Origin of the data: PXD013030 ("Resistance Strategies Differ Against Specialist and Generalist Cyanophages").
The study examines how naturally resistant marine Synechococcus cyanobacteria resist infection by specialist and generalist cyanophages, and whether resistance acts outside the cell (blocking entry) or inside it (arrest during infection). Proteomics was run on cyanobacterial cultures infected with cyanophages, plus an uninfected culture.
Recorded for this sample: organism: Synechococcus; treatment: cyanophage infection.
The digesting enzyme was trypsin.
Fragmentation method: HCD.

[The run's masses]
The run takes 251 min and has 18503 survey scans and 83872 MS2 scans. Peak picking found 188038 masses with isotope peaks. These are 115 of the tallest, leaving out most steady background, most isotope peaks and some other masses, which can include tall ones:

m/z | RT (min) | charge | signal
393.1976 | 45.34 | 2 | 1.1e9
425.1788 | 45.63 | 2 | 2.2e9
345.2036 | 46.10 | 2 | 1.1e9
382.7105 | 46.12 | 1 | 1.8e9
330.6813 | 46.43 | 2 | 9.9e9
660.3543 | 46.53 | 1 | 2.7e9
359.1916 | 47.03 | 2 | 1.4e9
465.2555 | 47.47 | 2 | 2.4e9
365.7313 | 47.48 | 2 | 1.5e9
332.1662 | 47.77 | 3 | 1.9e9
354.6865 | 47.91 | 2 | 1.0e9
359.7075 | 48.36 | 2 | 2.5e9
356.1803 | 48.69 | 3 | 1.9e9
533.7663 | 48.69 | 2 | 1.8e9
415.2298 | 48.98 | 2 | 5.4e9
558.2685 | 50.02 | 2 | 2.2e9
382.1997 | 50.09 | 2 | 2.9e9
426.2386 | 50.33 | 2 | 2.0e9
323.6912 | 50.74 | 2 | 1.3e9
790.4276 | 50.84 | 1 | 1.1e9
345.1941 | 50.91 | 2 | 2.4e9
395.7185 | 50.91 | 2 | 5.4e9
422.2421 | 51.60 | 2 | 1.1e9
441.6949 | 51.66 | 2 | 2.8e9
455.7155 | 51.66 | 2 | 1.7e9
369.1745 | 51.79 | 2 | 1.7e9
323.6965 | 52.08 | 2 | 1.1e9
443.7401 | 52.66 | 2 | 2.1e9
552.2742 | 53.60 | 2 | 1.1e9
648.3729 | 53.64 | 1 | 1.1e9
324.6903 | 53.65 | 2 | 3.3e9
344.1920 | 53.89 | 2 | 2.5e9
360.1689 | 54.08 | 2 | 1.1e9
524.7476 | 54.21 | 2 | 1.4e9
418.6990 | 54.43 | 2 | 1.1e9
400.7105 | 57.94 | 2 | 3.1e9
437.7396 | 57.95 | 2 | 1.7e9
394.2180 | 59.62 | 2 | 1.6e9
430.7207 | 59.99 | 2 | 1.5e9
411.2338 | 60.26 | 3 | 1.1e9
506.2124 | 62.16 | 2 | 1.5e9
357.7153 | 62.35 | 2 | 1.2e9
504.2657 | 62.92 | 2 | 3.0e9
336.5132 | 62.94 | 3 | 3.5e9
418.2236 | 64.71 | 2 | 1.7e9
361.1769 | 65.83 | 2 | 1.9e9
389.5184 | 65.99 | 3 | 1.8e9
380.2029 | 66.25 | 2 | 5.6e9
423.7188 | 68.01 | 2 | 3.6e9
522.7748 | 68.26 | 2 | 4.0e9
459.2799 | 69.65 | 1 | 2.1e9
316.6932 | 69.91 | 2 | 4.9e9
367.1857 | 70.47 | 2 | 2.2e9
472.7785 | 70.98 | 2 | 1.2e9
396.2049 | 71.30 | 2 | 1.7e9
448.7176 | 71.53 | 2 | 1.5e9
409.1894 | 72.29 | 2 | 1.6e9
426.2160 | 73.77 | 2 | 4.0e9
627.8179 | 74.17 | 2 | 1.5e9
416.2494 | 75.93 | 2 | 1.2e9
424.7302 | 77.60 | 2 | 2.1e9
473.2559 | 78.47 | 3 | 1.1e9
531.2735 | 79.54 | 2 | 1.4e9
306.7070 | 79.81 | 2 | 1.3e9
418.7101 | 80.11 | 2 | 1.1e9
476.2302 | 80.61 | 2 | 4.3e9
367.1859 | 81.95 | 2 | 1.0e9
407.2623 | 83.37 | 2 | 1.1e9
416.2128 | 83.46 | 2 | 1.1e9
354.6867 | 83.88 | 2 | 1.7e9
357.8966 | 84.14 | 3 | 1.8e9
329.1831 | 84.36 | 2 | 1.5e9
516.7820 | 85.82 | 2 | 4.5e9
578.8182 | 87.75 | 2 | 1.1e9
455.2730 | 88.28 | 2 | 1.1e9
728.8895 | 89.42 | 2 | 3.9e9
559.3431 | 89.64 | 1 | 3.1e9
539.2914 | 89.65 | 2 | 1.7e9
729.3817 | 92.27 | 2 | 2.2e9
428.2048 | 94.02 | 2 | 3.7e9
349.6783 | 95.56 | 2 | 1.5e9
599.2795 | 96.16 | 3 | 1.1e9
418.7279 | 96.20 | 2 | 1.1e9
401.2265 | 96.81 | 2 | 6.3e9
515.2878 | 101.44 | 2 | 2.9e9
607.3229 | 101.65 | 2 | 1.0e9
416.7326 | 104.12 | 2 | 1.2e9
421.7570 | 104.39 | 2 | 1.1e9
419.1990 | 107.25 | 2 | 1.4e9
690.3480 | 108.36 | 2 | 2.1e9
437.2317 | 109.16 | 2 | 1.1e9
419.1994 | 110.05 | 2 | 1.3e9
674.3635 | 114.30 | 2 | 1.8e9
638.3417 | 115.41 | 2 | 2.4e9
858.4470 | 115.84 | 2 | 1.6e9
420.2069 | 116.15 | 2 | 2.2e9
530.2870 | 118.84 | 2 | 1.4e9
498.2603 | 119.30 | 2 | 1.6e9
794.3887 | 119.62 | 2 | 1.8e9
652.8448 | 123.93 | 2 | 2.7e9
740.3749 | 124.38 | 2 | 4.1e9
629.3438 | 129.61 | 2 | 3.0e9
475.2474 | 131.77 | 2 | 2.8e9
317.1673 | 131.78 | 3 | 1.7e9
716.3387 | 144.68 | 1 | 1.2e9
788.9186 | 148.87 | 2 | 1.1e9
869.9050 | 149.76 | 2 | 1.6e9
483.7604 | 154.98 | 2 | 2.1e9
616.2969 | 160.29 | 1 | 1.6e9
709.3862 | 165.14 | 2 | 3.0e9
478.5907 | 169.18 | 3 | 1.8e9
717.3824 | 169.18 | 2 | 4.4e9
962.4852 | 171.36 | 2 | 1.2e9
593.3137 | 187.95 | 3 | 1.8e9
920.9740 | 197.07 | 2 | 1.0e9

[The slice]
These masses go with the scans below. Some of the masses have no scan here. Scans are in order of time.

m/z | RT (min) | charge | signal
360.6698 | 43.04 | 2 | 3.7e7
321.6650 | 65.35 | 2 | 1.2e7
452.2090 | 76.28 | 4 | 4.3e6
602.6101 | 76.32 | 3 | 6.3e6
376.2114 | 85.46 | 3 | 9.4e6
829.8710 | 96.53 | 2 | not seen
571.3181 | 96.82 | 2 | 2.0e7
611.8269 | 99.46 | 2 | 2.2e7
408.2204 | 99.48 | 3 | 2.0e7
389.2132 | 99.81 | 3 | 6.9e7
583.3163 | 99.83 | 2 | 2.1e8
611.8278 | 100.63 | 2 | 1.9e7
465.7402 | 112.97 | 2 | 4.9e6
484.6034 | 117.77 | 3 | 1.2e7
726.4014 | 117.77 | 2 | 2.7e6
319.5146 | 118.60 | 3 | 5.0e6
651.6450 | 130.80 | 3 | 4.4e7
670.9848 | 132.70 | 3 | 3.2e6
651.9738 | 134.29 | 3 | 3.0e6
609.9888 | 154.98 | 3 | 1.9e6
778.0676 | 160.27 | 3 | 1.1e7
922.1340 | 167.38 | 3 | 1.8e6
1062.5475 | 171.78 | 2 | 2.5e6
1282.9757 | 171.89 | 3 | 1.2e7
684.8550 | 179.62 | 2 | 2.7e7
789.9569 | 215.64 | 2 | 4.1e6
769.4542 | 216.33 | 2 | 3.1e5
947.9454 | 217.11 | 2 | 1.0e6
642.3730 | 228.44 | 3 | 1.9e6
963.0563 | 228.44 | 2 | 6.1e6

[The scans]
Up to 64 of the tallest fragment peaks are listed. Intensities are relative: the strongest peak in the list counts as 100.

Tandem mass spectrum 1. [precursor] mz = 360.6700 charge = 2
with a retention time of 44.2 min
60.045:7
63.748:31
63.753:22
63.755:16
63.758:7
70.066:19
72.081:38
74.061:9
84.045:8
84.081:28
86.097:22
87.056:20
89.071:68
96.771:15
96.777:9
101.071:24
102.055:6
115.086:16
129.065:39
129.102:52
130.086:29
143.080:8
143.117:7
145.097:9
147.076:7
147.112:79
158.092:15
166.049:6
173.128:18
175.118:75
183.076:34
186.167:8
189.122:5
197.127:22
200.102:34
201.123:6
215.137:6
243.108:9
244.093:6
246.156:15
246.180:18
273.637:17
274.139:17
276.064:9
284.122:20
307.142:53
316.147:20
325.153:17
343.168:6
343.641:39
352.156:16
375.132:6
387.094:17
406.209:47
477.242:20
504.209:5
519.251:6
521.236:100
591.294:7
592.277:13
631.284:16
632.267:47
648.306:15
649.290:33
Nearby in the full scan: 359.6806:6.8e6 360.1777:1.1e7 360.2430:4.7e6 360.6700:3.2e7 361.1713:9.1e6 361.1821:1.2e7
Peak annotations: 147.112 is y1+ +K, 307.142 is y2+ +C[Carbamidomethyl], 406.209 is y3+ +V, 477.242 is y4+ +A, 592.277 is y5+ +N[Deamidated], 649.290 is y6+ +G, 325.153 is y6++, 129.065 is b2+ +AG, 244.093 is b3+ +N[Deamidated], 129.102 is y1-H2O+, 130.086 is y1-NH3+, 632.267 is y6-NH3+, 101.071 is a2+, 352.156 is prec-NH3++, 72.081 is Imm-V, 84.081 is Imm-K-NH3
Plausible peptides:
  AGN[Deamidated]AVC[Carbamidomethyl]K 98%

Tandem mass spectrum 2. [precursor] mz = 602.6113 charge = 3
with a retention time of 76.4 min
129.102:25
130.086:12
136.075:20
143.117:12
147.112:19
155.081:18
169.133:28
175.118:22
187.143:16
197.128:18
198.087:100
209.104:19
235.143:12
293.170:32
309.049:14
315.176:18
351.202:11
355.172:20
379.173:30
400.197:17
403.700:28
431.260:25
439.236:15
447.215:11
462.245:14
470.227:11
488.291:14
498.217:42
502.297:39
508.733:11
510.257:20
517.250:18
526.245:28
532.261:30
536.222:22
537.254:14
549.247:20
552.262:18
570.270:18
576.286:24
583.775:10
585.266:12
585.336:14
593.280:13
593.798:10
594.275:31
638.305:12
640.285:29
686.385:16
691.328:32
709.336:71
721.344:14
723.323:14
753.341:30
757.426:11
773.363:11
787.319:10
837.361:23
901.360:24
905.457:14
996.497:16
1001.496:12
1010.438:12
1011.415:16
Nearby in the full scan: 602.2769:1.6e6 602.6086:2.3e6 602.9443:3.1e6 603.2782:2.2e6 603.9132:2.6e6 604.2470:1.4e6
Peak annotations: 175.118 is y1+ +R, 379.173 is y3+ +GM[Oxidation], 526.245 is y4+ +F, 640.285 is y5+ +N, 787.319 is y6+ +M[Oxidation], 901.360 is y7+ +N, 549.247 is y9++ +PV, 400.197 is b3+ +VYH, 537.254 is b4+ +H, 638.305 is b5+ +T, 709.336 is b6+ +A, 355.172 is b6++, 403.700 is b7++ +P, 905.457 is b8+ +V, 510.257 is b9++ +N, 583.775 is b10++ +M[Oxidation], 315.176 is y3-CH4SO+, 462.245 is y4-CH4SO+, 576.286 is y5-CH4SO+, 723.323 is y6-CH4SO+, 837.361 is y7-CH4SO+, 517.250 is y9-CH4SO++, 691.328 is b6-H2O+, 1001.496 is b9-H2O+, 235.143 is a2+, 136.075 is Imm-Y
Plausible peptides:
  VYHHTAPVNM[Oxidation]NFGM[Oxidation]R 99%

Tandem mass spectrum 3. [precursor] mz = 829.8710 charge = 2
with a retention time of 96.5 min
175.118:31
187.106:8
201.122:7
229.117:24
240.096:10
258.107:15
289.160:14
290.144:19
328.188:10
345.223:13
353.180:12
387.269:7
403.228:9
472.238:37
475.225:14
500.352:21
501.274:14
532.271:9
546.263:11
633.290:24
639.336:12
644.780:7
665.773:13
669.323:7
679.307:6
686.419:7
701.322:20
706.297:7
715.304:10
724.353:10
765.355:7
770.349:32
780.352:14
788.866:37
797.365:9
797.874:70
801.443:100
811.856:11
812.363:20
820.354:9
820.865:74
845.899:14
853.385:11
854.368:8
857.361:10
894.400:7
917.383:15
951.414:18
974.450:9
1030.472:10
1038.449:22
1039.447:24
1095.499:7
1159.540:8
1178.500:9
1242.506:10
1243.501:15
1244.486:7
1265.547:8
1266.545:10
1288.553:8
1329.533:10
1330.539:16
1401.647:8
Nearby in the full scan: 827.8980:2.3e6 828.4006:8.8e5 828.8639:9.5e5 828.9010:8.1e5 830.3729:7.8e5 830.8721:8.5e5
Peak annotations: 175.118 is y1+ +R, 289.160 is y3+ +GG, 475.225 is y5+ +GE, 546.263 is y6+ +A, 633.290 is y7+ +S, 770.349 is y8+ +H, 917.383 is y9+ +M[Oxidation], 1030.472 is y10+ +L, 1288.553 is y12+ +EE, 644.780 is y12++, 1401.647 is y13+ +L, 701.322 is y13++, 765.355 is y14++ +Q, 258.107 is b2+ +EQ, 853.385 is y9-CH4SO+, 669.323 is y13-CH4SO++, 240.096 is b2-H2O+, 353.180 is b3-H2O+, 724.353 is b6-H2O+, 797.874 is prec-CH4SO++, 820.865 is prec-H2O++
Plausible peptides:
  EQLEELM[Oxidation]HSAGEGGR 99%
Likely interfering peptide: LDVSGM[Oxidation]SGNTM[Oxidation]EIDR (2+), giving 229.117 is b2+, 290.144 is y2+, 328.188 is b3+, 403.228 is y3+, 472.238 is b5+, 532.271 is y4+, 679.307 is y5+, 780.352 is y6+, 894.400 is y7+, 951.414 is y8+, 1038.449 is y9+, 1242.506 is y11+, 1329.533 is y12+

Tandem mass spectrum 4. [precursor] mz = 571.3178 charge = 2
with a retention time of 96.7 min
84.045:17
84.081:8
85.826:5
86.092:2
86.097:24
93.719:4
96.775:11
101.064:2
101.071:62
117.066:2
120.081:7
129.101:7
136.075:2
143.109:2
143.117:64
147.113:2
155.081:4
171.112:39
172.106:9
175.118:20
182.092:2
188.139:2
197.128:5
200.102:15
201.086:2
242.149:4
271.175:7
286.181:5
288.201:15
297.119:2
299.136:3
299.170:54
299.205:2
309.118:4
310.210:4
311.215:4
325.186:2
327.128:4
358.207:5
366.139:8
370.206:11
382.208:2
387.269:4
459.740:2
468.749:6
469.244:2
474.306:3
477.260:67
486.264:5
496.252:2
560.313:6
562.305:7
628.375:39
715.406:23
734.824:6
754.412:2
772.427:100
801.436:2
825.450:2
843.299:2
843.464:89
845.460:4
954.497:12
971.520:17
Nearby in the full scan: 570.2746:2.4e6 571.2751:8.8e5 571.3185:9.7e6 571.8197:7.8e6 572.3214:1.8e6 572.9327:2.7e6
Peak annotations: 175.118 is y1+ +R, 288.201 is y2+ +I, 387.269 is y3+ +V, 474.306 is y4+ +S, 628.375 is y6+ +GP, 715.406 is y7+ +S, 358.207 is y7++, 772.427 is y8+ +G, 843.464 is y9+ +A, 971.520 is y10+ +Q, 486.264 is y10++, 171.112 is b2+ +GI, 299.170 is b3+ +Q, 370.206 is b4+ +A, 754.412 is y8-H2O+, 825.450 is y9-H2O+, 954.497 is y10-NH3+, 477.260 is y10-H2O++, 496.252 is b6-H2O+, 143.117 is a2+, 271.175 is a3+, 155.081 is int(GP), 172.106 is int(QA-CO), 200.102 is int(QA), 242.149 is int(IQ), 299.136 is int(GSGP), 84.045 is Imm-Q-NH3, 86.097 is Imm-L/I, 101.071 is Imm-Q
Plausible peptides:
  GIQAGSGPSVIR 99%

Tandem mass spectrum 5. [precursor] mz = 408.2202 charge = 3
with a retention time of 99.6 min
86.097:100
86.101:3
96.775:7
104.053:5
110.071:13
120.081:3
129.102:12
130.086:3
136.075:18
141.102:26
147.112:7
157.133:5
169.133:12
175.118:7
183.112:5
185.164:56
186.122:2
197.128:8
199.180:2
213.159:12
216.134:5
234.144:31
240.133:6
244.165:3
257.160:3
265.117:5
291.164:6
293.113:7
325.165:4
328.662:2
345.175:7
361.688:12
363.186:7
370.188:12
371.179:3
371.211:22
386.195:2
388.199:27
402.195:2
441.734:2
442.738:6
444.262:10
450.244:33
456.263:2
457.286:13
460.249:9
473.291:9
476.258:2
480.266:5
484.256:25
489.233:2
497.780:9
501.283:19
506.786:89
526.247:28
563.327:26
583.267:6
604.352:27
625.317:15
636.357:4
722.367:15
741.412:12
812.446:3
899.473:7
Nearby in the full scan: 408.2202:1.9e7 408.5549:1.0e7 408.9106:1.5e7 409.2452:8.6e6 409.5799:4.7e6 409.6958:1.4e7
Peak annotations: 147.112 is y1+ +K, 234.144 is y2+ +S, 363.186 is y3+ +E, 526.247 is y4+ +Y, 625.317 is y5+ +V, 722.367 is y6+ +P, 361.688 is y6++, 186.122 is b1+ +[Carbamidomethyl]-K, 257.160 is b2+ +A, 388.199 is b3+ +M, 501.283 is b4+ +L, 129.102 is y1-H2O+, 130.086 is y1-NH3+, 216.134 is y2-H2O+, 345.175 is y3-H2O+, 240.133 is b2-NH3+, 120.081 is b2-H2O++, 370.188 is b3-H2O+, 484.256 is b4-NH3+, 473.291 is a4+, 169.133 is int(PV-CO), 197.128 is int(PV), 265.117 is int(YE-CO), 293.113 is int(YE), 489.233 is int(PVYE), 86.097 is Imm-L/I, 104.053 is Imm-M, 136.075 is Imm-Y
Plausible peptides:
  [Carbamidomethyl]-KAMLPVYESK 75%
  K[Carbamidomethyl]AMLPVYESK 15%

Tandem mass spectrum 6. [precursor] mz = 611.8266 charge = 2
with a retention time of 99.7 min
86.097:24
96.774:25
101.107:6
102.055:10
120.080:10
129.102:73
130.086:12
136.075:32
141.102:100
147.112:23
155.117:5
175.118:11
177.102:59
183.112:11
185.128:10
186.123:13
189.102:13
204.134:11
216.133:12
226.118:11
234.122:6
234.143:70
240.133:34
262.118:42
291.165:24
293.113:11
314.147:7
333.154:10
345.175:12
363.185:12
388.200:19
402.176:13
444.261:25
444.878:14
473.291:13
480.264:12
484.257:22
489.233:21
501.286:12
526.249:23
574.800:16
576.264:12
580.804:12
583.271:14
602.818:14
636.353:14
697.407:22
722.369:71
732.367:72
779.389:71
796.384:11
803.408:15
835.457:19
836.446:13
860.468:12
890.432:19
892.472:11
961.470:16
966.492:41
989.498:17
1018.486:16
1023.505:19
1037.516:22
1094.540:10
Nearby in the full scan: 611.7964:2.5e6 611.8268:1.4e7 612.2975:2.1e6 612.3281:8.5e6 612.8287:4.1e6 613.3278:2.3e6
Peak annotations: 147.112 is y1+ +K, 234.143 is y2+ +S, 363.185 is y3+ +E, 526.249 is y4+ +Y, 722.369 is y6+ +PV, 835.457 is y7+ +L, 966.492 is y8+ +M, 388.200 is b3+ +K[Carbamidomethyl]AM, 501.286 is b4+ +L, 697.407 is b6+ +PV, 860.468 is b7+ +Y, 989.498 is b8+ +E, 129.102 is y1-H2O+, 130.086 is y1-NH3+, 216.133 is y2-H2O+, 345.175 is y3-H2O+, 240.133 is b2-NH3+, 484.257 is b4-NH3+, 473.291 is a4+, 602.818 is prec-H2O++, 489.233 is int(PVYE), 576.264 is int(PVYES), 86.097 is Imm-L/I, 101.107 is Imm-K, 102.055 is Imm-E, 136.075 is Imm-Y
Plausible peptides:
  K[Carbamidomethyl]AMLPVYESK 45%
  [Carbamidomethyl]-KAMLPVYESK 25%
  something unlisted 30%

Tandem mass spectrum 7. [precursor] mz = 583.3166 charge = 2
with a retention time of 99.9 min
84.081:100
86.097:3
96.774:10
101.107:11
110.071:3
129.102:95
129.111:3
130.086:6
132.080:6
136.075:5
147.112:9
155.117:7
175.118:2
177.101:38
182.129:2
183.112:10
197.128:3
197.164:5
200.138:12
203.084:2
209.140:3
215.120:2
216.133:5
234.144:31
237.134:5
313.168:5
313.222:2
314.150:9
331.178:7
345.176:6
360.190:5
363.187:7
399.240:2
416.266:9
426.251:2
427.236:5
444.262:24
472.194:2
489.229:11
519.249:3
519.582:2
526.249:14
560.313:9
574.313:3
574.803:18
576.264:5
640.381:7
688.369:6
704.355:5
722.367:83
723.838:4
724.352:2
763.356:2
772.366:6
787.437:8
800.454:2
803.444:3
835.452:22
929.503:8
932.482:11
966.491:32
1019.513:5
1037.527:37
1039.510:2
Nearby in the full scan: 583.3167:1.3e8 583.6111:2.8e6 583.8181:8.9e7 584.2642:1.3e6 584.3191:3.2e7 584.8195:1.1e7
Peak annotations: 147.112 is y1+ +K, 234.144 is y2+ +S, 363.187 is y3+ +E, 526.249 is y4+ +Y, 722.367 is y6+ +PV, 835.452 is y7+ +L, 966.491 is y8+ +M, 1037.527 is y9+ +A, 200.138 is b2+ +KA, 331.178 is b3+ +M, 444.262 is b4+ +L, 640.381 is b6+ +PV, 803.444 is b7+ +Y, 932.482 is b8+ +E, 1019.513 is b9+ +S, 129.102 is y1-H2O+, 130.086 is y1-NH3+, 216.133 is y2-H2O+, 345.176 is y3-H2O+, 704.355 is y6-H2O+, 182.129 is b2-H2O+, 183.112 is b2-NH3+, 314.150 is b3-NH3+, 426.251 is b4-H2O+, 427.236 is b4-NH3+, 101.107 is a1+, 416.266 is a4+, 574.313 is prec-H2O++, 574.803 is prec-NH3++, 197.128 is int(PV), 203.084 is int(AM), 360.190 is int(PVY), 489.229 is int(PVYE), 576.264 is int(PVYES), 84.081 is Imm-K-NH3, 86.097 is Imm-L/I, 136.075 is Imm-Y
Plausible peptides:
  KAMLPVYESK 99%

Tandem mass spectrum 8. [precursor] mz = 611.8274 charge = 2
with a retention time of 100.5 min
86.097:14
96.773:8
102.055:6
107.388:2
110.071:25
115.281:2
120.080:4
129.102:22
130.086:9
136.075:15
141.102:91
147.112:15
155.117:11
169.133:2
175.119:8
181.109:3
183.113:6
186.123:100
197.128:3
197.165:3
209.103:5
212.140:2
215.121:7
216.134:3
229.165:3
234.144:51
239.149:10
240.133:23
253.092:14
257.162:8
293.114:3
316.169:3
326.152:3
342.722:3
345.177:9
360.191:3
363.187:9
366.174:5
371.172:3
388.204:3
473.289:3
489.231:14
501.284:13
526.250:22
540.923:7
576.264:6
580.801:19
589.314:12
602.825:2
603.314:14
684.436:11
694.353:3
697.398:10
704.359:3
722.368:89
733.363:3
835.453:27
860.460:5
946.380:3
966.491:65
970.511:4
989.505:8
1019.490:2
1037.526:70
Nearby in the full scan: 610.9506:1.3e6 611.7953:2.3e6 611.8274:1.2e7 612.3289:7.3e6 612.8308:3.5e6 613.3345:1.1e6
Compared with scan 7, the neutral mass is about 57.02 Da heavier. The peaks in common include scan 7's y1+, y2+, y3+, y4+, y6+, y7+, y8+ and y9+. Moved by the same mass: that scan's b2+ to 257.162, b3+ to 388.204, b4+ to 501.284, b6+ to 697.398, b7+ to 860.460.
Peak annotations: 147.112 is y1+ +K, 234.144 is y2+ +S, 363.187 is y3+ +E, 526.250 is y4+ +Y, 722.368 is y6+ +PV, 835.453 is y7+ +L, 966.491 is y8+ +M, 1037.526 is y9+ +A, 257.162 is b2+ +K[Carbamidomethyl]A, 388.204 is b3+ +M, 501.284 is b4+ +L, 697.398 is b6+ +PV, 860.460 is b7+ +Y, 989.505 is b8+ +E, 129.102 is y1-H2O+, 130.086 is y1-NH3+, 216.134 is y2-H2O+, 345.177 is y3-H2O+, 704.359 is y6-H2O+, 239.149 is b2-H2O+, 240.133 is b2-NH3+, 371.172 is b3-NH3+, 229.165 is a2+, 473.289 is a4+, 602.825 is prec-H2O++, 603.314 is prec-NH3++, 169.133 is int(PV-CO), 197.128 is int(PV), 293.114 is int(YE), 316.169 is int(AML), 360.191 is int(PVY), 489.231 is int(PVYE), 576.264 is int(PVYES), 86.097 is Imm-L/I, 102.055 is Imm-E, 136.075 is Imm-Y
Plausible peptides:
  K[Carbamidomethyl]AMLPVYESK 55%
  [Carbamidomethyl]-KAMLPVYESK 30%

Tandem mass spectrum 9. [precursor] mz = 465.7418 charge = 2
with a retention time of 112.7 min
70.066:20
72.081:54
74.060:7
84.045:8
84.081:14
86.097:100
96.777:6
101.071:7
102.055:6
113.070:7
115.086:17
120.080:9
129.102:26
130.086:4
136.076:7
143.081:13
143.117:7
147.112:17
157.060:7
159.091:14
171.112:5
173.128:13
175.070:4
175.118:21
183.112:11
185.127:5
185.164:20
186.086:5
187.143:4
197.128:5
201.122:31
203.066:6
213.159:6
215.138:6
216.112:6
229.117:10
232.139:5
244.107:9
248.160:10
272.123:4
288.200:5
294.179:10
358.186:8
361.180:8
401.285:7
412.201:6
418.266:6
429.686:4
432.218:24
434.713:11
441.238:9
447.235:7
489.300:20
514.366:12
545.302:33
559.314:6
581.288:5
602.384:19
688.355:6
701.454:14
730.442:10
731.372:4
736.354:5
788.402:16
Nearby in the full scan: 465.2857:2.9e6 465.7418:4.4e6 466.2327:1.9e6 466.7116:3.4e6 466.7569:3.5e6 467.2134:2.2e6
Peak annotations: 175.118 is y1+ +R, 361.180 is y3+ +GE, 432.218 is y4+ +A, 545.302 is y5+ +L, 788.402 is y7+ +GW, 143.081 is b2+ +AA, 115.086 is a2+, 84.045 is Imm-E-H2O, 86.097 is Imm-L/I, 102.055 is Imm-E, 159.091 is Imm-W
Plausible peptides:
  AAGWLAGER 99%
Likely interfering peptide: EVVLAAVTK (2+), giving 147.112 is y1+, 229.117 is b2+, 248.160 is y2+, 418.266 is y4+, 489.300 is y5+, 602.384 is y6+, 701.454 is y7+

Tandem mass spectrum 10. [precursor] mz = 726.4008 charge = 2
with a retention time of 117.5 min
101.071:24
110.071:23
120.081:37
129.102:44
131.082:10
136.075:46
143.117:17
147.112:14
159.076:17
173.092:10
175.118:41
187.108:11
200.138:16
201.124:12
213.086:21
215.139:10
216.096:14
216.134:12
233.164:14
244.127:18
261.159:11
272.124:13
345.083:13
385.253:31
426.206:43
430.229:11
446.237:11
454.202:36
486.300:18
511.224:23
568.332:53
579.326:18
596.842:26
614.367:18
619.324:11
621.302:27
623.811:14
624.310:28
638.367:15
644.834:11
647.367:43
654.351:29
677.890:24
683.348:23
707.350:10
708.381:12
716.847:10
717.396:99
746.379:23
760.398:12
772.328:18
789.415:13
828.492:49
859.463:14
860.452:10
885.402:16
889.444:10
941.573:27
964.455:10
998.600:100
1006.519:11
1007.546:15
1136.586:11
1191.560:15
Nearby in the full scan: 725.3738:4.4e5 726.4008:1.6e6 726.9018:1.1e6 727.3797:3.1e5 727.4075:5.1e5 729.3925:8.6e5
Peak annotations: 175.118 is y1+ +R, 385.253 is y3+ +PI, 486.300 is y4+ +T, 614.367 is y5+ +Q, 828.492 is y7+ +TL, 941.573 is y8+ +L, 998.600 is y9+ +G, 568.332 is y10++ +H, 596.842 is y11++ +G, 647.367 is y12++ +T, 159.076 is b2+ +SA, 454.202 is b5+ +TGH, 511.224 is b6+ +G, 624.310 is b7+ +L, 638.367 is y12-H2O++, 707.350 is b8-H2O+, 131.082 is a2+, 426.206 is a5+, 717.396 is prec-H2O++, 173.092 is int(AT), 215.139 is int(LT), 101.071 is Imm-Q, 110.071 is Imm-H
Plausible peptides:
  SATGHGLTLQTPIR 99%

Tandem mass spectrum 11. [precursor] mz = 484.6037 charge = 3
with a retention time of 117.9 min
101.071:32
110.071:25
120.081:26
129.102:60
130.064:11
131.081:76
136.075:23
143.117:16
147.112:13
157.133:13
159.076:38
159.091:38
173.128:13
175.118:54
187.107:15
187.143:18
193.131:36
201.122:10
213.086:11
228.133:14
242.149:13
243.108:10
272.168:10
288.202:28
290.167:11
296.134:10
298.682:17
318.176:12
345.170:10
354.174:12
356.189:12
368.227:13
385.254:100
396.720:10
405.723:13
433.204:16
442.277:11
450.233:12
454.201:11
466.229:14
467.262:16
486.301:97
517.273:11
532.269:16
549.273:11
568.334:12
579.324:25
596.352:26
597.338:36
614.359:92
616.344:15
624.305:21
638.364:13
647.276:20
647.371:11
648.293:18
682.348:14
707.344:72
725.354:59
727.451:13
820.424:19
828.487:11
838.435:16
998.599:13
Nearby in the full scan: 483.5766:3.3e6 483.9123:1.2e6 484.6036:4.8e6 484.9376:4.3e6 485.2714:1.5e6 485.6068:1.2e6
The same neutral mass as scan 10, at another charge and at about the same time. Shared peaks include that scan's y1+, y3+, y4+, y5+, y7+, y9+, y10++ and y12++.
Peak annotations: 175.118 is y1+ +R, 288.202 is y2+ +I, 385.254 is y3+ +P, 193.131 is y3++, 486.301 is y4+ +T, 614.359 is y5+ +Q, 727.451 is y6+ +L, 828.487 is y7+ +T, 998.599 is y9+ +GL, 568.334 is y10++ +H, 647.371 is y12++ +TG, 159.076 is b2+ +SA, 454.201 is b5+ +TGH, 624.305 is b7+ +GL, 725.354 is b8+ +T, 838.435 is b9+ +L, 368.227 is y3-NH3+, 596.352 is y5-H2O+, 597.338 is y5-NH3+, 298.682 is y5-H2O++, 638.364 is y12-H2O++, 707.344 is b8-H2O+, 354.174 is b8-H2O++, 820.424 is b9-H2O+, 131.081 is a2+, 242.149 is int(LQ), 296.134 is int(TGH), 101.071 is Imm-Q, 110.071 is Imm-H
Plausible peptides:
  SATGHGLTLQTPIR 99%
Likely interfering peptide: VKGPYAWDVDGNK (3+), giving 147.112 is y1+, 318.176 is y3+, 433.204 is y4+, 532.269 is y5+, 616.344 is b6+

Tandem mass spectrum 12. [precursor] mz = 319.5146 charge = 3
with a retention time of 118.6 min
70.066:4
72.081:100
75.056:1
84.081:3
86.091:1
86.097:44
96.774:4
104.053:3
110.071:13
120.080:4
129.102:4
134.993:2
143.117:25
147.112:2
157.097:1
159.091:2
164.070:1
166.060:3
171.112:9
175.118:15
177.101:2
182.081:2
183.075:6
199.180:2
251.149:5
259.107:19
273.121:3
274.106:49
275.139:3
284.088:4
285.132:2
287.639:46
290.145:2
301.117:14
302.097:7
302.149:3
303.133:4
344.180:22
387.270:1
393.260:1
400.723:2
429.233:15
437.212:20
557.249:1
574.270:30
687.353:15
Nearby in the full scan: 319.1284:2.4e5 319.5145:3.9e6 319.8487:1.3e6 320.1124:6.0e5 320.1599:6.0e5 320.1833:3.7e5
Peak annotations: 175.118 is y1+ +R, 290.145 is y2+ +D, 437.212 is y3+ +F, 574.270 is y4+ +H, 287.639 is y4++, 687.353 is y5+ +I, 344.180 is y5++, 400.723 is y6++ +I, 429.233 is y7++ +G, 157.097 is b2+ +VG, 273.121 is y2-NH3+, 557.249 is y4-NH3+, 129.102 is a2+, 143.117 is int(GI-CO), 171.112 is int(GI), 251.149 is int(IH), 285.132 is int(HF), 72.081 is Imm-V, 86.097 is Imm-L/I, 110.071 is Imm-H, 120.080 is Imm-F
Plausible peptides:
  VGIIHFDR 99%

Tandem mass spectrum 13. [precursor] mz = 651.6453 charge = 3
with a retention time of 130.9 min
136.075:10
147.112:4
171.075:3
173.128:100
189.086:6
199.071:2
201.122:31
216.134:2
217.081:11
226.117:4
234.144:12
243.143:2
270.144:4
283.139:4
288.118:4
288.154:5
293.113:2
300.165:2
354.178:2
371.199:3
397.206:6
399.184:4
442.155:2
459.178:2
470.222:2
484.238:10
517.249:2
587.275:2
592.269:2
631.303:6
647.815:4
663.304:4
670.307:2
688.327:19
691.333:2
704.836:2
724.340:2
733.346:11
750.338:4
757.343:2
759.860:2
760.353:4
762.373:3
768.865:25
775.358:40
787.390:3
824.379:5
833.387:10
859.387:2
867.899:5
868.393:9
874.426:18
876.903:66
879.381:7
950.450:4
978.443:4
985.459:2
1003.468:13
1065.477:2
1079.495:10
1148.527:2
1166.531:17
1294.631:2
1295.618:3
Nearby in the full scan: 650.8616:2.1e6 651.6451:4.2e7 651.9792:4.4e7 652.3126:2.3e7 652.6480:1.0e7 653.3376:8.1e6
Peak annotations: 147.112 is y1+ +K, 234.144 is y2+ +S, 397.206 is y3+ +Y, 484.238 is y4+ +S, 631.303 is y5+ +F, 688.327 is y6+ +G, 775.358 is y7+ +S, 874.426 is y8+ +V, 1003.468 is y9+ +E, 1166.531 is y10+ +Y, 1294.631 is y11+ +K, 647.815 is y11++, 704.836 is y12++ +N, 733.346 is y13++ +G, 768.865 is y14++ +A, 833.387 is y15++ +E, 876.903 is y16++ +S, 201.122 is b2+ +SL, 288.154 is b3+ +S, 787.390 is b8+, 950.450 is b9+ +Y, 1079.495 is b10+ +E, 216.134 is y2-H2O+, 757.343 is y7-H2O+, 985.459 is y9-H2O+, 1148.527 is y10-H2O+, 724.340 is y13-H2O++, 759.860 is y14-H2O++, 760.353 is y14-NH3++, 824.379 is y15-H2O++, 867.899 is y16-H2O++, 868.393 is y16-NH3++, 270.144 is b3-H2O+, 399.184 is b4-H2O+, 470.222 is b5-H2O+, 173.128 is a2+, 189.086 is int(SE-CO), 199.071 is int(SE-H2O), 217.081 is int(SE), 243.143 is int(NK), 288.118 is int(SEA), 293.113 is int(YE), 300.165 is int(GNK), 371.199 is int(AGNK), 136.075 is Imm-Y
Plausible peptides:
  SLSEAGNKYEVSGFSYSK 99%

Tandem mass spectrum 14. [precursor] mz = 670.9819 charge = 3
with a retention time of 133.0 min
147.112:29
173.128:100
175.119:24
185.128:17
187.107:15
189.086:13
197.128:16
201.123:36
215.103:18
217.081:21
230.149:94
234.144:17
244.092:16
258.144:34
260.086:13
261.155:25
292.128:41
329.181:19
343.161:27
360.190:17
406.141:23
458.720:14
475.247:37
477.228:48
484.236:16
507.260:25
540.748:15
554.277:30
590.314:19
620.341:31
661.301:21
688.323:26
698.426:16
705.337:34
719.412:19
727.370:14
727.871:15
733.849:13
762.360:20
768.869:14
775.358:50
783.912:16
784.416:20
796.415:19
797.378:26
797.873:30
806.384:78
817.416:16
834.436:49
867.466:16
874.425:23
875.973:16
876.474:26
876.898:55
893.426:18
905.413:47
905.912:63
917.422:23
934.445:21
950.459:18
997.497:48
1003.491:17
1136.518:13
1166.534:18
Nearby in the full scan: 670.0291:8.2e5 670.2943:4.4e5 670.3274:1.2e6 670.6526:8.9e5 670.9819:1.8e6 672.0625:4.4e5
Compared with scan 13, this peptide measures about 58.01 Da heavier. Shared peaks include scan 13's y1+, y2+, y4+, y6+, y7+, y8+, y9+ and y10+. Moved by the same mass, divided by the ion's charge: scan 13's y12++ to 733.849, y13++ to 762.360, y14++ to 797.873, y16++ to 905.912.
Peak annotations: 147.112 is y1+ +K, 234.144 is y2+ +S, 484.236 is y4+ +SY, 688.323 is y6+ +GF, 775.358 is y7+ +S, 874.425 is y8+ +V, 1003.491 is y9+ +E, 1166.534 is y10+ +Y, 733.849 is y12++ +NK[Carboxymethyl], 762.360 is y13++ +G, 797.873 is y14++ +A, 905.912 is y16++ +SE, 201.123 is b2+ +SL, 173.128 is a2+, 292.128 is int(SGF)
Plausible peptides:
  SLSEAGNK[Carboxymethyl]YEVSGFSYSK 70%
  something unlisted 30%

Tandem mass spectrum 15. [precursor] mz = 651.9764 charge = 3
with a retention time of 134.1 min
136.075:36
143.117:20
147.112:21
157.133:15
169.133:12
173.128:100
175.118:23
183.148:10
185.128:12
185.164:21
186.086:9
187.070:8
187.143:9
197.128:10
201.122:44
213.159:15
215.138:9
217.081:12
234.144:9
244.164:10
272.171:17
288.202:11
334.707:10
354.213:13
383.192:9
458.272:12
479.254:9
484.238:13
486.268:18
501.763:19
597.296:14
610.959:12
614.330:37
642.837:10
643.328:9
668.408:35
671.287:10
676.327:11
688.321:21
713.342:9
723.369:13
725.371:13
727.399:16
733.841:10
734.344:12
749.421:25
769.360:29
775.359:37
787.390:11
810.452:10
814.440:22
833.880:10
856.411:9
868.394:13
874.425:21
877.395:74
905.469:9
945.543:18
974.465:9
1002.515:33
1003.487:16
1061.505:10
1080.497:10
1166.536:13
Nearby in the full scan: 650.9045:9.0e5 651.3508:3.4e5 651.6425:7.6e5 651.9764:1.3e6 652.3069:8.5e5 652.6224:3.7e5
Against scan 13, the neutral mass is about 0.99 Da heavier. Shared peaks include that scan's b2+, y1+, y2+, y4+, y6+, y7+, y8+ and y10+. Moved by the same mass, divided by the ion's charge: scan 13's y13++ to 733.841, y14++ to 769.360, y15++ to 833.880, y16++ to 877.395.
Peak annotations: 147.112 is y1+ +K, 234.144 is y2+ +S, 484.238 is y4+ +SY, 688.321 is y6+ +GF, 775.359 is y7+ +S, 874.425 is y8+ +V, 1166.536 is y10+ +YE, 733.841 is y13++ +GN[Deamidated]K, 769.360 is y14++ +A, 833.880 is y15++ +E, 877.395 is y16++ +S, 201.122 is b2+ +SL, 856.411 is y8-H2O+, 868.394 is y16-H2O++, 173.128 is a2+, 217.081 is int(SE), 136.075 is Imm-Y, 734.344 is y13++ 13C
Plausible peptides:
  SLSEAGN[Deamidated]KYEVSGFSYSK 95%

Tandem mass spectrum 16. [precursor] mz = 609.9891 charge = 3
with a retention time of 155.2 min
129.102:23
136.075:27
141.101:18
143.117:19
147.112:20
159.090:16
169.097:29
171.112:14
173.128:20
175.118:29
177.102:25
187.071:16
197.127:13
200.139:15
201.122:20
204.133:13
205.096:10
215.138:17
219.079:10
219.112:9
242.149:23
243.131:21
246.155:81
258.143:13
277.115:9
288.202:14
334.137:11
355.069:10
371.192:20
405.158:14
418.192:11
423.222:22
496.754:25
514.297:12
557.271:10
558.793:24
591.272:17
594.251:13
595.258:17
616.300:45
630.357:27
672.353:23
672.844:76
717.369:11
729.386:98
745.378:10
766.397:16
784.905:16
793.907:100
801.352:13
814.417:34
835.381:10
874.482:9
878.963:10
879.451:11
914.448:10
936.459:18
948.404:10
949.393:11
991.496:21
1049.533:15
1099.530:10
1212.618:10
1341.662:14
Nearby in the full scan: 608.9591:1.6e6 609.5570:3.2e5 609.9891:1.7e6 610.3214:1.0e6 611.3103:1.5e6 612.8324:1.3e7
Peak annotations: 175.118 is y1+ +R, 246.155 is y2+ +A, 630.357 is y6+, 745.378 is y7+ +N[Deamidated], 558.793 is y10++ +QSR, 616.300 is y11++ +D, 672.844 is y12++ +L, 729.386 is y13++ +L, 793.907 is y14++ +E, 878.963 is y16++ +GI, 242.149 is b3+ +AGI, 371.192 is b4+ +E, 784.905 is y14-H2O++, 143.117 is int(GI-CO), 171.112 is int(GI), 187.071 is int(DA), 215.138 is int(IE-CO), 243.131 is int(IE)
Plausible peptides:
  AGIELLDQSRN[Deamidated]GIVDAR 98%

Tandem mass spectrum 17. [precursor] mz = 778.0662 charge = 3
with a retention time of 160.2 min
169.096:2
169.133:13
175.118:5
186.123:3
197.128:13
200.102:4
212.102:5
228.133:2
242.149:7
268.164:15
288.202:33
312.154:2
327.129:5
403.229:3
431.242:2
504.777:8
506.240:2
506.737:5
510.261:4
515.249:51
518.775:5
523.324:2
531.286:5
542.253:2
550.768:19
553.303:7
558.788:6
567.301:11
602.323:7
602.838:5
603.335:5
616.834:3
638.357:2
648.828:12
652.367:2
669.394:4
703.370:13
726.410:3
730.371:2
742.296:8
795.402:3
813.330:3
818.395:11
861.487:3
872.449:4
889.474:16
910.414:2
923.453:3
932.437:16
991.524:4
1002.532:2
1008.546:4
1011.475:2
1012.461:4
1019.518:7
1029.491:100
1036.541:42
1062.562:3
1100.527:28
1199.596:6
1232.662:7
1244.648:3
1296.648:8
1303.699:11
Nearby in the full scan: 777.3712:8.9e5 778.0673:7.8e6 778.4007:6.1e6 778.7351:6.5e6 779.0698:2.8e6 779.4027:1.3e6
Peak annotations: 175.118 is y1+ +R, 288.202 is y2+ +I, 403.229 is y3+ +D, 531.286 is y4+ +Q, 602.323 is y5+ +A, 703.370 is y6+ +T, 818.395 is y7+ +D, 932.437 is y8+ +N, 1029.491 is y9+ +P, 515.249 is y9++, 1100.527 is y10+ +A, 550.768 is y10++, 1199.596 is y11+ +V, 1296.648 is y12+ +P, 648.828 is y12++, 242.149 is b2+ +IQ, 669.394 is b5+ +LK[Carbamidomethyl]E, 726.410 is b6+ +G, 889.474 is b7+ +Y, 1036.541 is b8+ +F, 518.775 is b8++, 567.301 is b9++ +P, 1232.662 is b10+ +V, 616.834 is b10++, 1303.699 is b11+ +A, 1011.475 is y9-H2O+, 1012.461 is y9-NH3+, 506.240 is y9-H2O++, 506.737 is y9-NH3++, 542.253 is y10-NH3++, 523.324 is b4-NH3+, 872.449 is b7-NH3+, 1019.518 is b8-NH3+, 510.261 is b8-NH3++, 558.788 is b9-NH3++, 1008.546 is a8+, 169.096 is int(AP), 169.133 is int(PV-CO), 197.128 is int(PV), 200.102 is int(AQ), 212.102 is int(PN), 268.164 is int(PVA), 327.129 is int(PND)
Plausible peptides:
  IQLK[Carbamidomethyl]EGYFPVAPNDTAQDIR 65%
  IQLKE[Carbamidomethyl]GYFPVAPNDTAQDIR 5%
  something unlisted 30%

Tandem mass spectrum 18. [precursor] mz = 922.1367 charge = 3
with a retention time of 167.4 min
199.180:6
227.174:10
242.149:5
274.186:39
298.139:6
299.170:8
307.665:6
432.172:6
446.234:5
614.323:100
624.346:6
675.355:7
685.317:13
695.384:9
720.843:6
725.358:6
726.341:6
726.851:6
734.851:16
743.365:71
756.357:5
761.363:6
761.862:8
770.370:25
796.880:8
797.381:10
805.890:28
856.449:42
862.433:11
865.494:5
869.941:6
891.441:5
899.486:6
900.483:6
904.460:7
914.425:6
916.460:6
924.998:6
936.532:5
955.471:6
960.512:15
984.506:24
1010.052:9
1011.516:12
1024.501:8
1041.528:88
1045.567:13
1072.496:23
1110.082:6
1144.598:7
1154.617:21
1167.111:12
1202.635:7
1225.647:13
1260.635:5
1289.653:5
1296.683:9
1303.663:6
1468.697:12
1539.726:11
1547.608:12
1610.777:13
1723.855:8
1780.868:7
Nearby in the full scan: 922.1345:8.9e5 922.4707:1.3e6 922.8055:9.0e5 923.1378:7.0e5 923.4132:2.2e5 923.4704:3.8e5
Peak annotations: 274.186 is y2+ +VR, 446.234 is y4+ +GD, 614.323 is y6+ +PA, 307.665 is y6++, 743.365 is y7+ +E, 856.449 is y8+ +L, 984.506 is y9+ +Q, 1041.528 is y10+ +G, 1154.617 is y11+ +L, 1225.647 is y12+ +A, 1296.683 is y13+ +A, 924.998 is y18++, 960.512 is y19++ +A, 1010.052 is y20++ +V, 1045.567 is y21++ +A, 1110.082 is y22++ +E, 1167.111 is y23++ +N, 1202.635 is y24++ +A, 1303.663 is y26++ +SD, 432.172 is b5+, 1072.496 is b11+, 685.317 is b14++ +PEA, 1468.697 is b15+ +V, 734.851 is b15++, 1539.726 is b16+ +A, 770.370 is b16++, 1610.777 is b17+ +A, 805.890 is b17++, 1723.855 is b18+ +L, 862.433 is b18++, 1780.868 is b19+ +G, 1011.516 is b21++ +QL, 725.358 is y7-H2O+, 726.341 is y7-NH3+, 1024.501 is y10-NH3+, 761.363 is b16-H2O++, 761.862 is b16-NH3++, 796.880 is b17-H2O++, 797.381 is b17-NH3++, 916.460 is prec-NH3+++, 242.149 is int(QL), 298.139 is int(PEA), 299.170 is int(LGQ)
Plausible peptides:
  SASDANEAVARPEAVAALGQLEPAGDVR 99%

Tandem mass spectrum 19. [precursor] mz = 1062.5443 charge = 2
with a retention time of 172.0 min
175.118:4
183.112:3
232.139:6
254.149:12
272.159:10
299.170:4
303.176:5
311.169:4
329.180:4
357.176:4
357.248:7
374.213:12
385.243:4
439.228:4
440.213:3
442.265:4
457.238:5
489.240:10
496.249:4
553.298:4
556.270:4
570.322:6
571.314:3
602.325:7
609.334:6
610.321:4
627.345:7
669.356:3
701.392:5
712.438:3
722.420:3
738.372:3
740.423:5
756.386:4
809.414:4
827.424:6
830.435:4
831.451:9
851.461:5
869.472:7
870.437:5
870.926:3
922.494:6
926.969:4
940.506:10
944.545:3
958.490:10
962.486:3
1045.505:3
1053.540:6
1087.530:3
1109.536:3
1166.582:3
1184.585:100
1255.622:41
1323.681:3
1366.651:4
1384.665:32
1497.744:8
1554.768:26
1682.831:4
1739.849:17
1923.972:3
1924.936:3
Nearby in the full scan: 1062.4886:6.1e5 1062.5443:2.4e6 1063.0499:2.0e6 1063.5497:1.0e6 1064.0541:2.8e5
Peak annotations: 1323.681 is y12+, 827.424 is y16++, 357.176 is b3+ +LDQ, 571.314 is b5+ +LT, 553.298 is b5-H2O+, 610.321 is b6-H2O+, 809.414 is b16-H2O++, 329.180 is a3+, 1053.540 is prec-NH3++
Plausible peptides:
  LDQLTGTAVSTSPINHQLMP with an M+1 precursor 60%
  RQHEQLVSTASVRQEAER 10%
  something unlisted 30%

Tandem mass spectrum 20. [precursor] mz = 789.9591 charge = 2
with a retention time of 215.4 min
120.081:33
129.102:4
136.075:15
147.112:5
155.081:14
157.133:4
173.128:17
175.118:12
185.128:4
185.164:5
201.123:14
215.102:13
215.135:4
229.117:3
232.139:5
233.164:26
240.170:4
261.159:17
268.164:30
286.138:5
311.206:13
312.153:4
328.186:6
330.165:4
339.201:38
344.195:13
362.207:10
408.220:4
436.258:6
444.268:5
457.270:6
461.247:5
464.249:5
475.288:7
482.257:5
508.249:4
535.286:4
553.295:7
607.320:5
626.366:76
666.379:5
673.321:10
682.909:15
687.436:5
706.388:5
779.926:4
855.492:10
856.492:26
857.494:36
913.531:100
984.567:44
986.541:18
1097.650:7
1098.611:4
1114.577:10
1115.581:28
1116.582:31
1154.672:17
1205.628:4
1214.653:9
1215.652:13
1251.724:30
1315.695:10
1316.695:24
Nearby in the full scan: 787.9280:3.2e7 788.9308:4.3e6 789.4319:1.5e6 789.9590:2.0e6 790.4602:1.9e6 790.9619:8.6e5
Peak annotations: 147.112 is y1+ +K, 475.288 is y4+ +NTL, 687.436 is y6+ +LV, 913.531 is y8+ +PE, 457.270 is y8++, 984.567 is y9+ +A, 1097.650 is y10+ +L, 1154.672 is y11+ +G, 1251.724 is y12+ +P, 626.366 is y12++, 682.909 is y13++ +L, 215.102 is b2+ +VD, 328.186 is b3+ +L, 482.257 is b5+ +PG, 666.379 is b7+ +LA, 129.102 is y1-H2O+, 464.249 is b5-H2O+, 268.164 is int(LPG), 339.201 is int(PGLA), 553.295 is int(PELVN)
Plausible peptides:
  VDLPGLAPELVNTLK 99%

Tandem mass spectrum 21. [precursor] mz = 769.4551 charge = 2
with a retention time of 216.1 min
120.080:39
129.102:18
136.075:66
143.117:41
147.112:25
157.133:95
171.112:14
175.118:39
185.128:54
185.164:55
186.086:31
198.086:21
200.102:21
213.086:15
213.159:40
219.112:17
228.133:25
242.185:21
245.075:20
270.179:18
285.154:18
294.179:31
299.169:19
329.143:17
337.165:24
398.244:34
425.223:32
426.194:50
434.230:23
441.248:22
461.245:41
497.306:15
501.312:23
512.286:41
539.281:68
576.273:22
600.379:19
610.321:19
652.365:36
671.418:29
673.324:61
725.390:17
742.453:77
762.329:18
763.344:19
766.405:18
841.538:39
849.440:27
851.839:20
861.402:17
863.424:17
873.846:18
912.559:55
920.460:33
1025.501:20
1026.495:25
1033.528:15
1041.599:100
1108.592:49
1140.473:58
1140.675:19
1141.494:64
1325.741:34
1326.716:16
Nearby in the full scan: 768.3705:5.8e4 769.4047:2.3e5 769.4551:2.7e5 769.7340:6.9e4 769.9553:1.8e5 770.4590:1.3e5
Peak annotations: 175.118 is y1+ +R, 501.312 is y5+, 600.379 is y6+ +V, 671.418 is y7+ +A, 742.453 is y8+ +A, 912.559 is y10+ +AV, 1041.599 is y11+ +E, 1140.675 is y12+ +V, 1325.741 is y14+ +GQ, 213.159 is b2+ +VI, 270.179 is b3+ +G, 497.306 is b5+ +QV, 185.164 is a2+, 242.185 is a3+, 285.154 is int(GQV), 299.169 is int(IGQ)
Plausible peptides:
  VIGQVEAVAAVAAAIR 99%

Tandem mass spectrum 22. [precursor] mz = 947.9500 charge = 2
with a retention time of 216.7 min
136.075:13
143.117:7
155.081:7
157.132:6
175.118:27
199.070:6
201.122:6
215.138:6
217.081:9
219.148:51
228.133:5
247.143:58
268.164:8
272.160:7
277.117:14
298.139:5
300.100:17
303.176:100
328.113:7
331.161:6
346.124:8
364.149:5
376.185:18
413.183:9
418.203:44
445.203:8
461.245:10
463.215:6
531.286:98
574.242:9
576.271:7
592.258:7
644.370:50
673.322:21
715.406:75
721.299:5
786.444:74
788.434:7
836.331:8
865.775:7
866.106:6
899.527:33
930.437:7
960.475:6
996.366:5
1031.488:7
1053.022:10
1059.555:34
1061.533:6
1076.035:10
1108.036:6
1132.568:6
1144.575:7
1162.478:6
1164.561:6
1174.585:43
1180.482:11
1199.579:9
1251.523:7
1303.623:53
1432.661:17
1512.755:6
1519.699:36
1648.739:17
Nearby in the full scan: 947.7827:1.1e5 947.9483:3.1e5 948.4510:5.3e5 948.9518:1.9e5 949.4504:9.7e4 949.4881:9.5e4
Peak annotations: 175.118 is y1+ +R, 303.176 is y2+ +Q, 418.203 is y3+ +D, 531.286 is y4+ +L, 644.370 is y5+ +I, 715.406 is y6+ +A, 786.444 is y7+ +A, 899.527 is y8+ +L, 1059.555 is y9+ +C[Carbamidomethyl], 1174.585 is y10+ +D, 1303.623 is y11+ +E, 1432.661 is y12+ +E, 1519.699 is y13+ +S, 1648.739 is y14+ +E, 247.143 is b2+ +VF, 376.185 is b3+ +E, 463.215 is b4+ +S, 592.258 is b5+ +E, 721.299 is b6+ +E, 836.331 is b7+ +D, 996.366 is b8+ +C[Carbamidomethyl], 1180.482 is b10+ +LA, 1251.523 is b11+ +A, 445.203 is b4-H2O+, 574.242 is b5-H2O+, 219.148 is a2+, 199.070 is int(ES-H2O), 217.081 is int(ES), 277.117 is int(FE), 328.113 is int(ESE-H2O), 346.124 is int(ESE), 364.149 is int(FES)
Plausible peptides:
  VFESEEDC[Carbamidomethyl]LAAILDQR 90%

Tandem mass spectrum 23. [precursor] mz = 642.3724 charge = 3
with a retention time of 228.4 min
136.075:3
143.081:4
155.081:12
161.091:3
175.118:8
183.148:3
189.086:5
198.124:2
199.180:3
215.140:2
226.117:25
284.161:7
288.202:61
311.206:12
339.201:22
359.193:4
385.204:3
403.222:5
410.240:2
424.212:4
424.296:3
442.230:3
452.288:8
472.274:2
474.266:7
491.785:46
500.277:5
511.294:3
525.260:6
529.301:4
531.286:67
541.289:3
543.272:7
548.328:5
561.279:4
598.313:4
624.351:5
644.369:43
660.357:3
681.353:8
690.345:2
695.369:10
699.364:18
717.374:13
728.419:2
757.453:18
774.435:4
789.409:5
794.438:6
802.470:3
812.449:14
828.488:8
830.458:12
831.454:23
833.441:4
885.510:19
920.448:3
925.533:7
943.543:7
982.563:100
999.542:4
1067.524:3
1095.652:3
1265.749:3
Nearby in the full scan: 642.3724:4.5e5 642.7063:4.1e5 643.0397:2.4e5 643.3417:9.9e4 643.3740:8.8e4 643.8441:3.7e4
Peak annotations: 175.118 is y1+ +R, 288.202 is y2+ +I, 474.266 is y4+ +AD, 531.286 is y5+ +G, 644.369 is y6+ +I, 757.453 is y7+ +L, 828.488 is y8+ +A, 885.510 is y9+ +G, 982.563 is y10+ +P, 491.785 is y10++, 1095.652 is y11+ +L, 548.328 is y11++, 1265.749 is y13+ +GL, 189.086 is b2+ +TS, 561.279 is b6+, 660.357 is b7+ +V, 717.374 is b8+ +G, 830.458 is b9+ +L, 943.543 is b10+ +L, 284.161 is b3-H2O+, 385.204 is b4-H2O+, 543.272 is b6-H2O+, 699.364 is b8-H2O+, 812.449 is b9-H2O+, 925.533 is b10-H2O+, 161.091 is a2+, 155.081 is int(PG), 215.140 is int(IT), 226.117 is int(PGA), 339.201 is int(LPGA), 359.193 is int(TSAV), 452.288 is int(PGALI)
Plausible peptides:
  TSITSAVGLLPGALIGADIR 99%

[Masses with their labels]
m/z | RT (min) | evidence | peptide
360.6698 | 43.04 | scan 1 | AGN[Deamidated]AVC[Carbamidomethyl]K
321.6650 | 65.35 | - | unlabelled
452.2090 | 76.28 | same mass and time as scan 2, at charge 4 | VYHHTAPVNM[Oxidation]NFGM[Oxidation]R
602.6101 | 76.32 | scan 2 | VYHHTAPVNM[Oxidation]NFGM[Oxidation]R
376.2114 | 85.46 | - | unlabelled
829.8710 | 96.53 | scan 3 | EQLEELM[Oxidation]HSAGEGGR
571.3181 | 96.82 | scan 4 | GIQAGSGPSVIR
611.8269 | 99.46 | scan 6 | K[Carbamidomethyl]AMLPVYESK (only a guess)
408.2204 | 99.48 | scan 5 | [Carbamidomethyl]-KAMLPVYESK (site uncertain)
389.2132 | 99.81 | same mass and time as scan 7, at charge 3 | KAMLPVYESK
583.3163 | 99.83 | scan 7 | KAMLPVYESK
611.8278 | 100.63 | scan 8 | K[Carbamidomethyl]AMLPVYESK (site uncertain)
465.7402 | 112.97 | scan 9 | AAGWLAGER
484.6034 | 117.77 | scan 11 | SATGHGLTLQTPIR
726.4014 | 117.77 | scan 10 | SATGHGLTLQTPIR
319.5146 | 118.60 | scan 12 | VGIIHFDR
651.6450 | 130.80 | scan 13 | SLSEAGNKYEVSGFSYSK
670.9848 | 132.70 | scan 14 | SLSEAGNK[Carboxymethyl]YEVSGFSYSK (uncertain)
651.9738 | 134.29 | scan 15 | SLSEAGN[Deamidated]KYEVSGFSYSK
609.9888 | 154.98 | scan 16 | AGIELLDQSRN[Deamidated]GIVDAR
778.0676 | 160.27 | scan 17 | IQLK[Carbamidomethyl]EGYFPVAPNDTAQDIR (uncertain)
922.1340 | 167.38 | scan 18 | SASDANEAVARPEAVAALGQLEPAGDVR
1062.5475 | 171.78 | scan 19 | LDQLTGTAVSTSPINHQLMP with an M+1 precursor (uncertain)
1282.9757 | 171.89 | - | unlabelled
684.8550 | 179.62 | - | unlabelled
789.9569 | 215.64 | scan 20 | VDLPGLAPELVNTLK
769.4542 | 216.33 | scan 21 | VIGQVEAVAAVAAAIR
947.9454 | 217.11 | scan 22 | VFESEEDC[Carbamidomethyl]LAAILDQR
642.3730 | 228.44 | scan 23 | TSITSAVGLLPGALIGADIR
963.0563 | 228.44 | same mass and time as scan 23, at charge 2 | TSITSAVGLLPGALIGADIR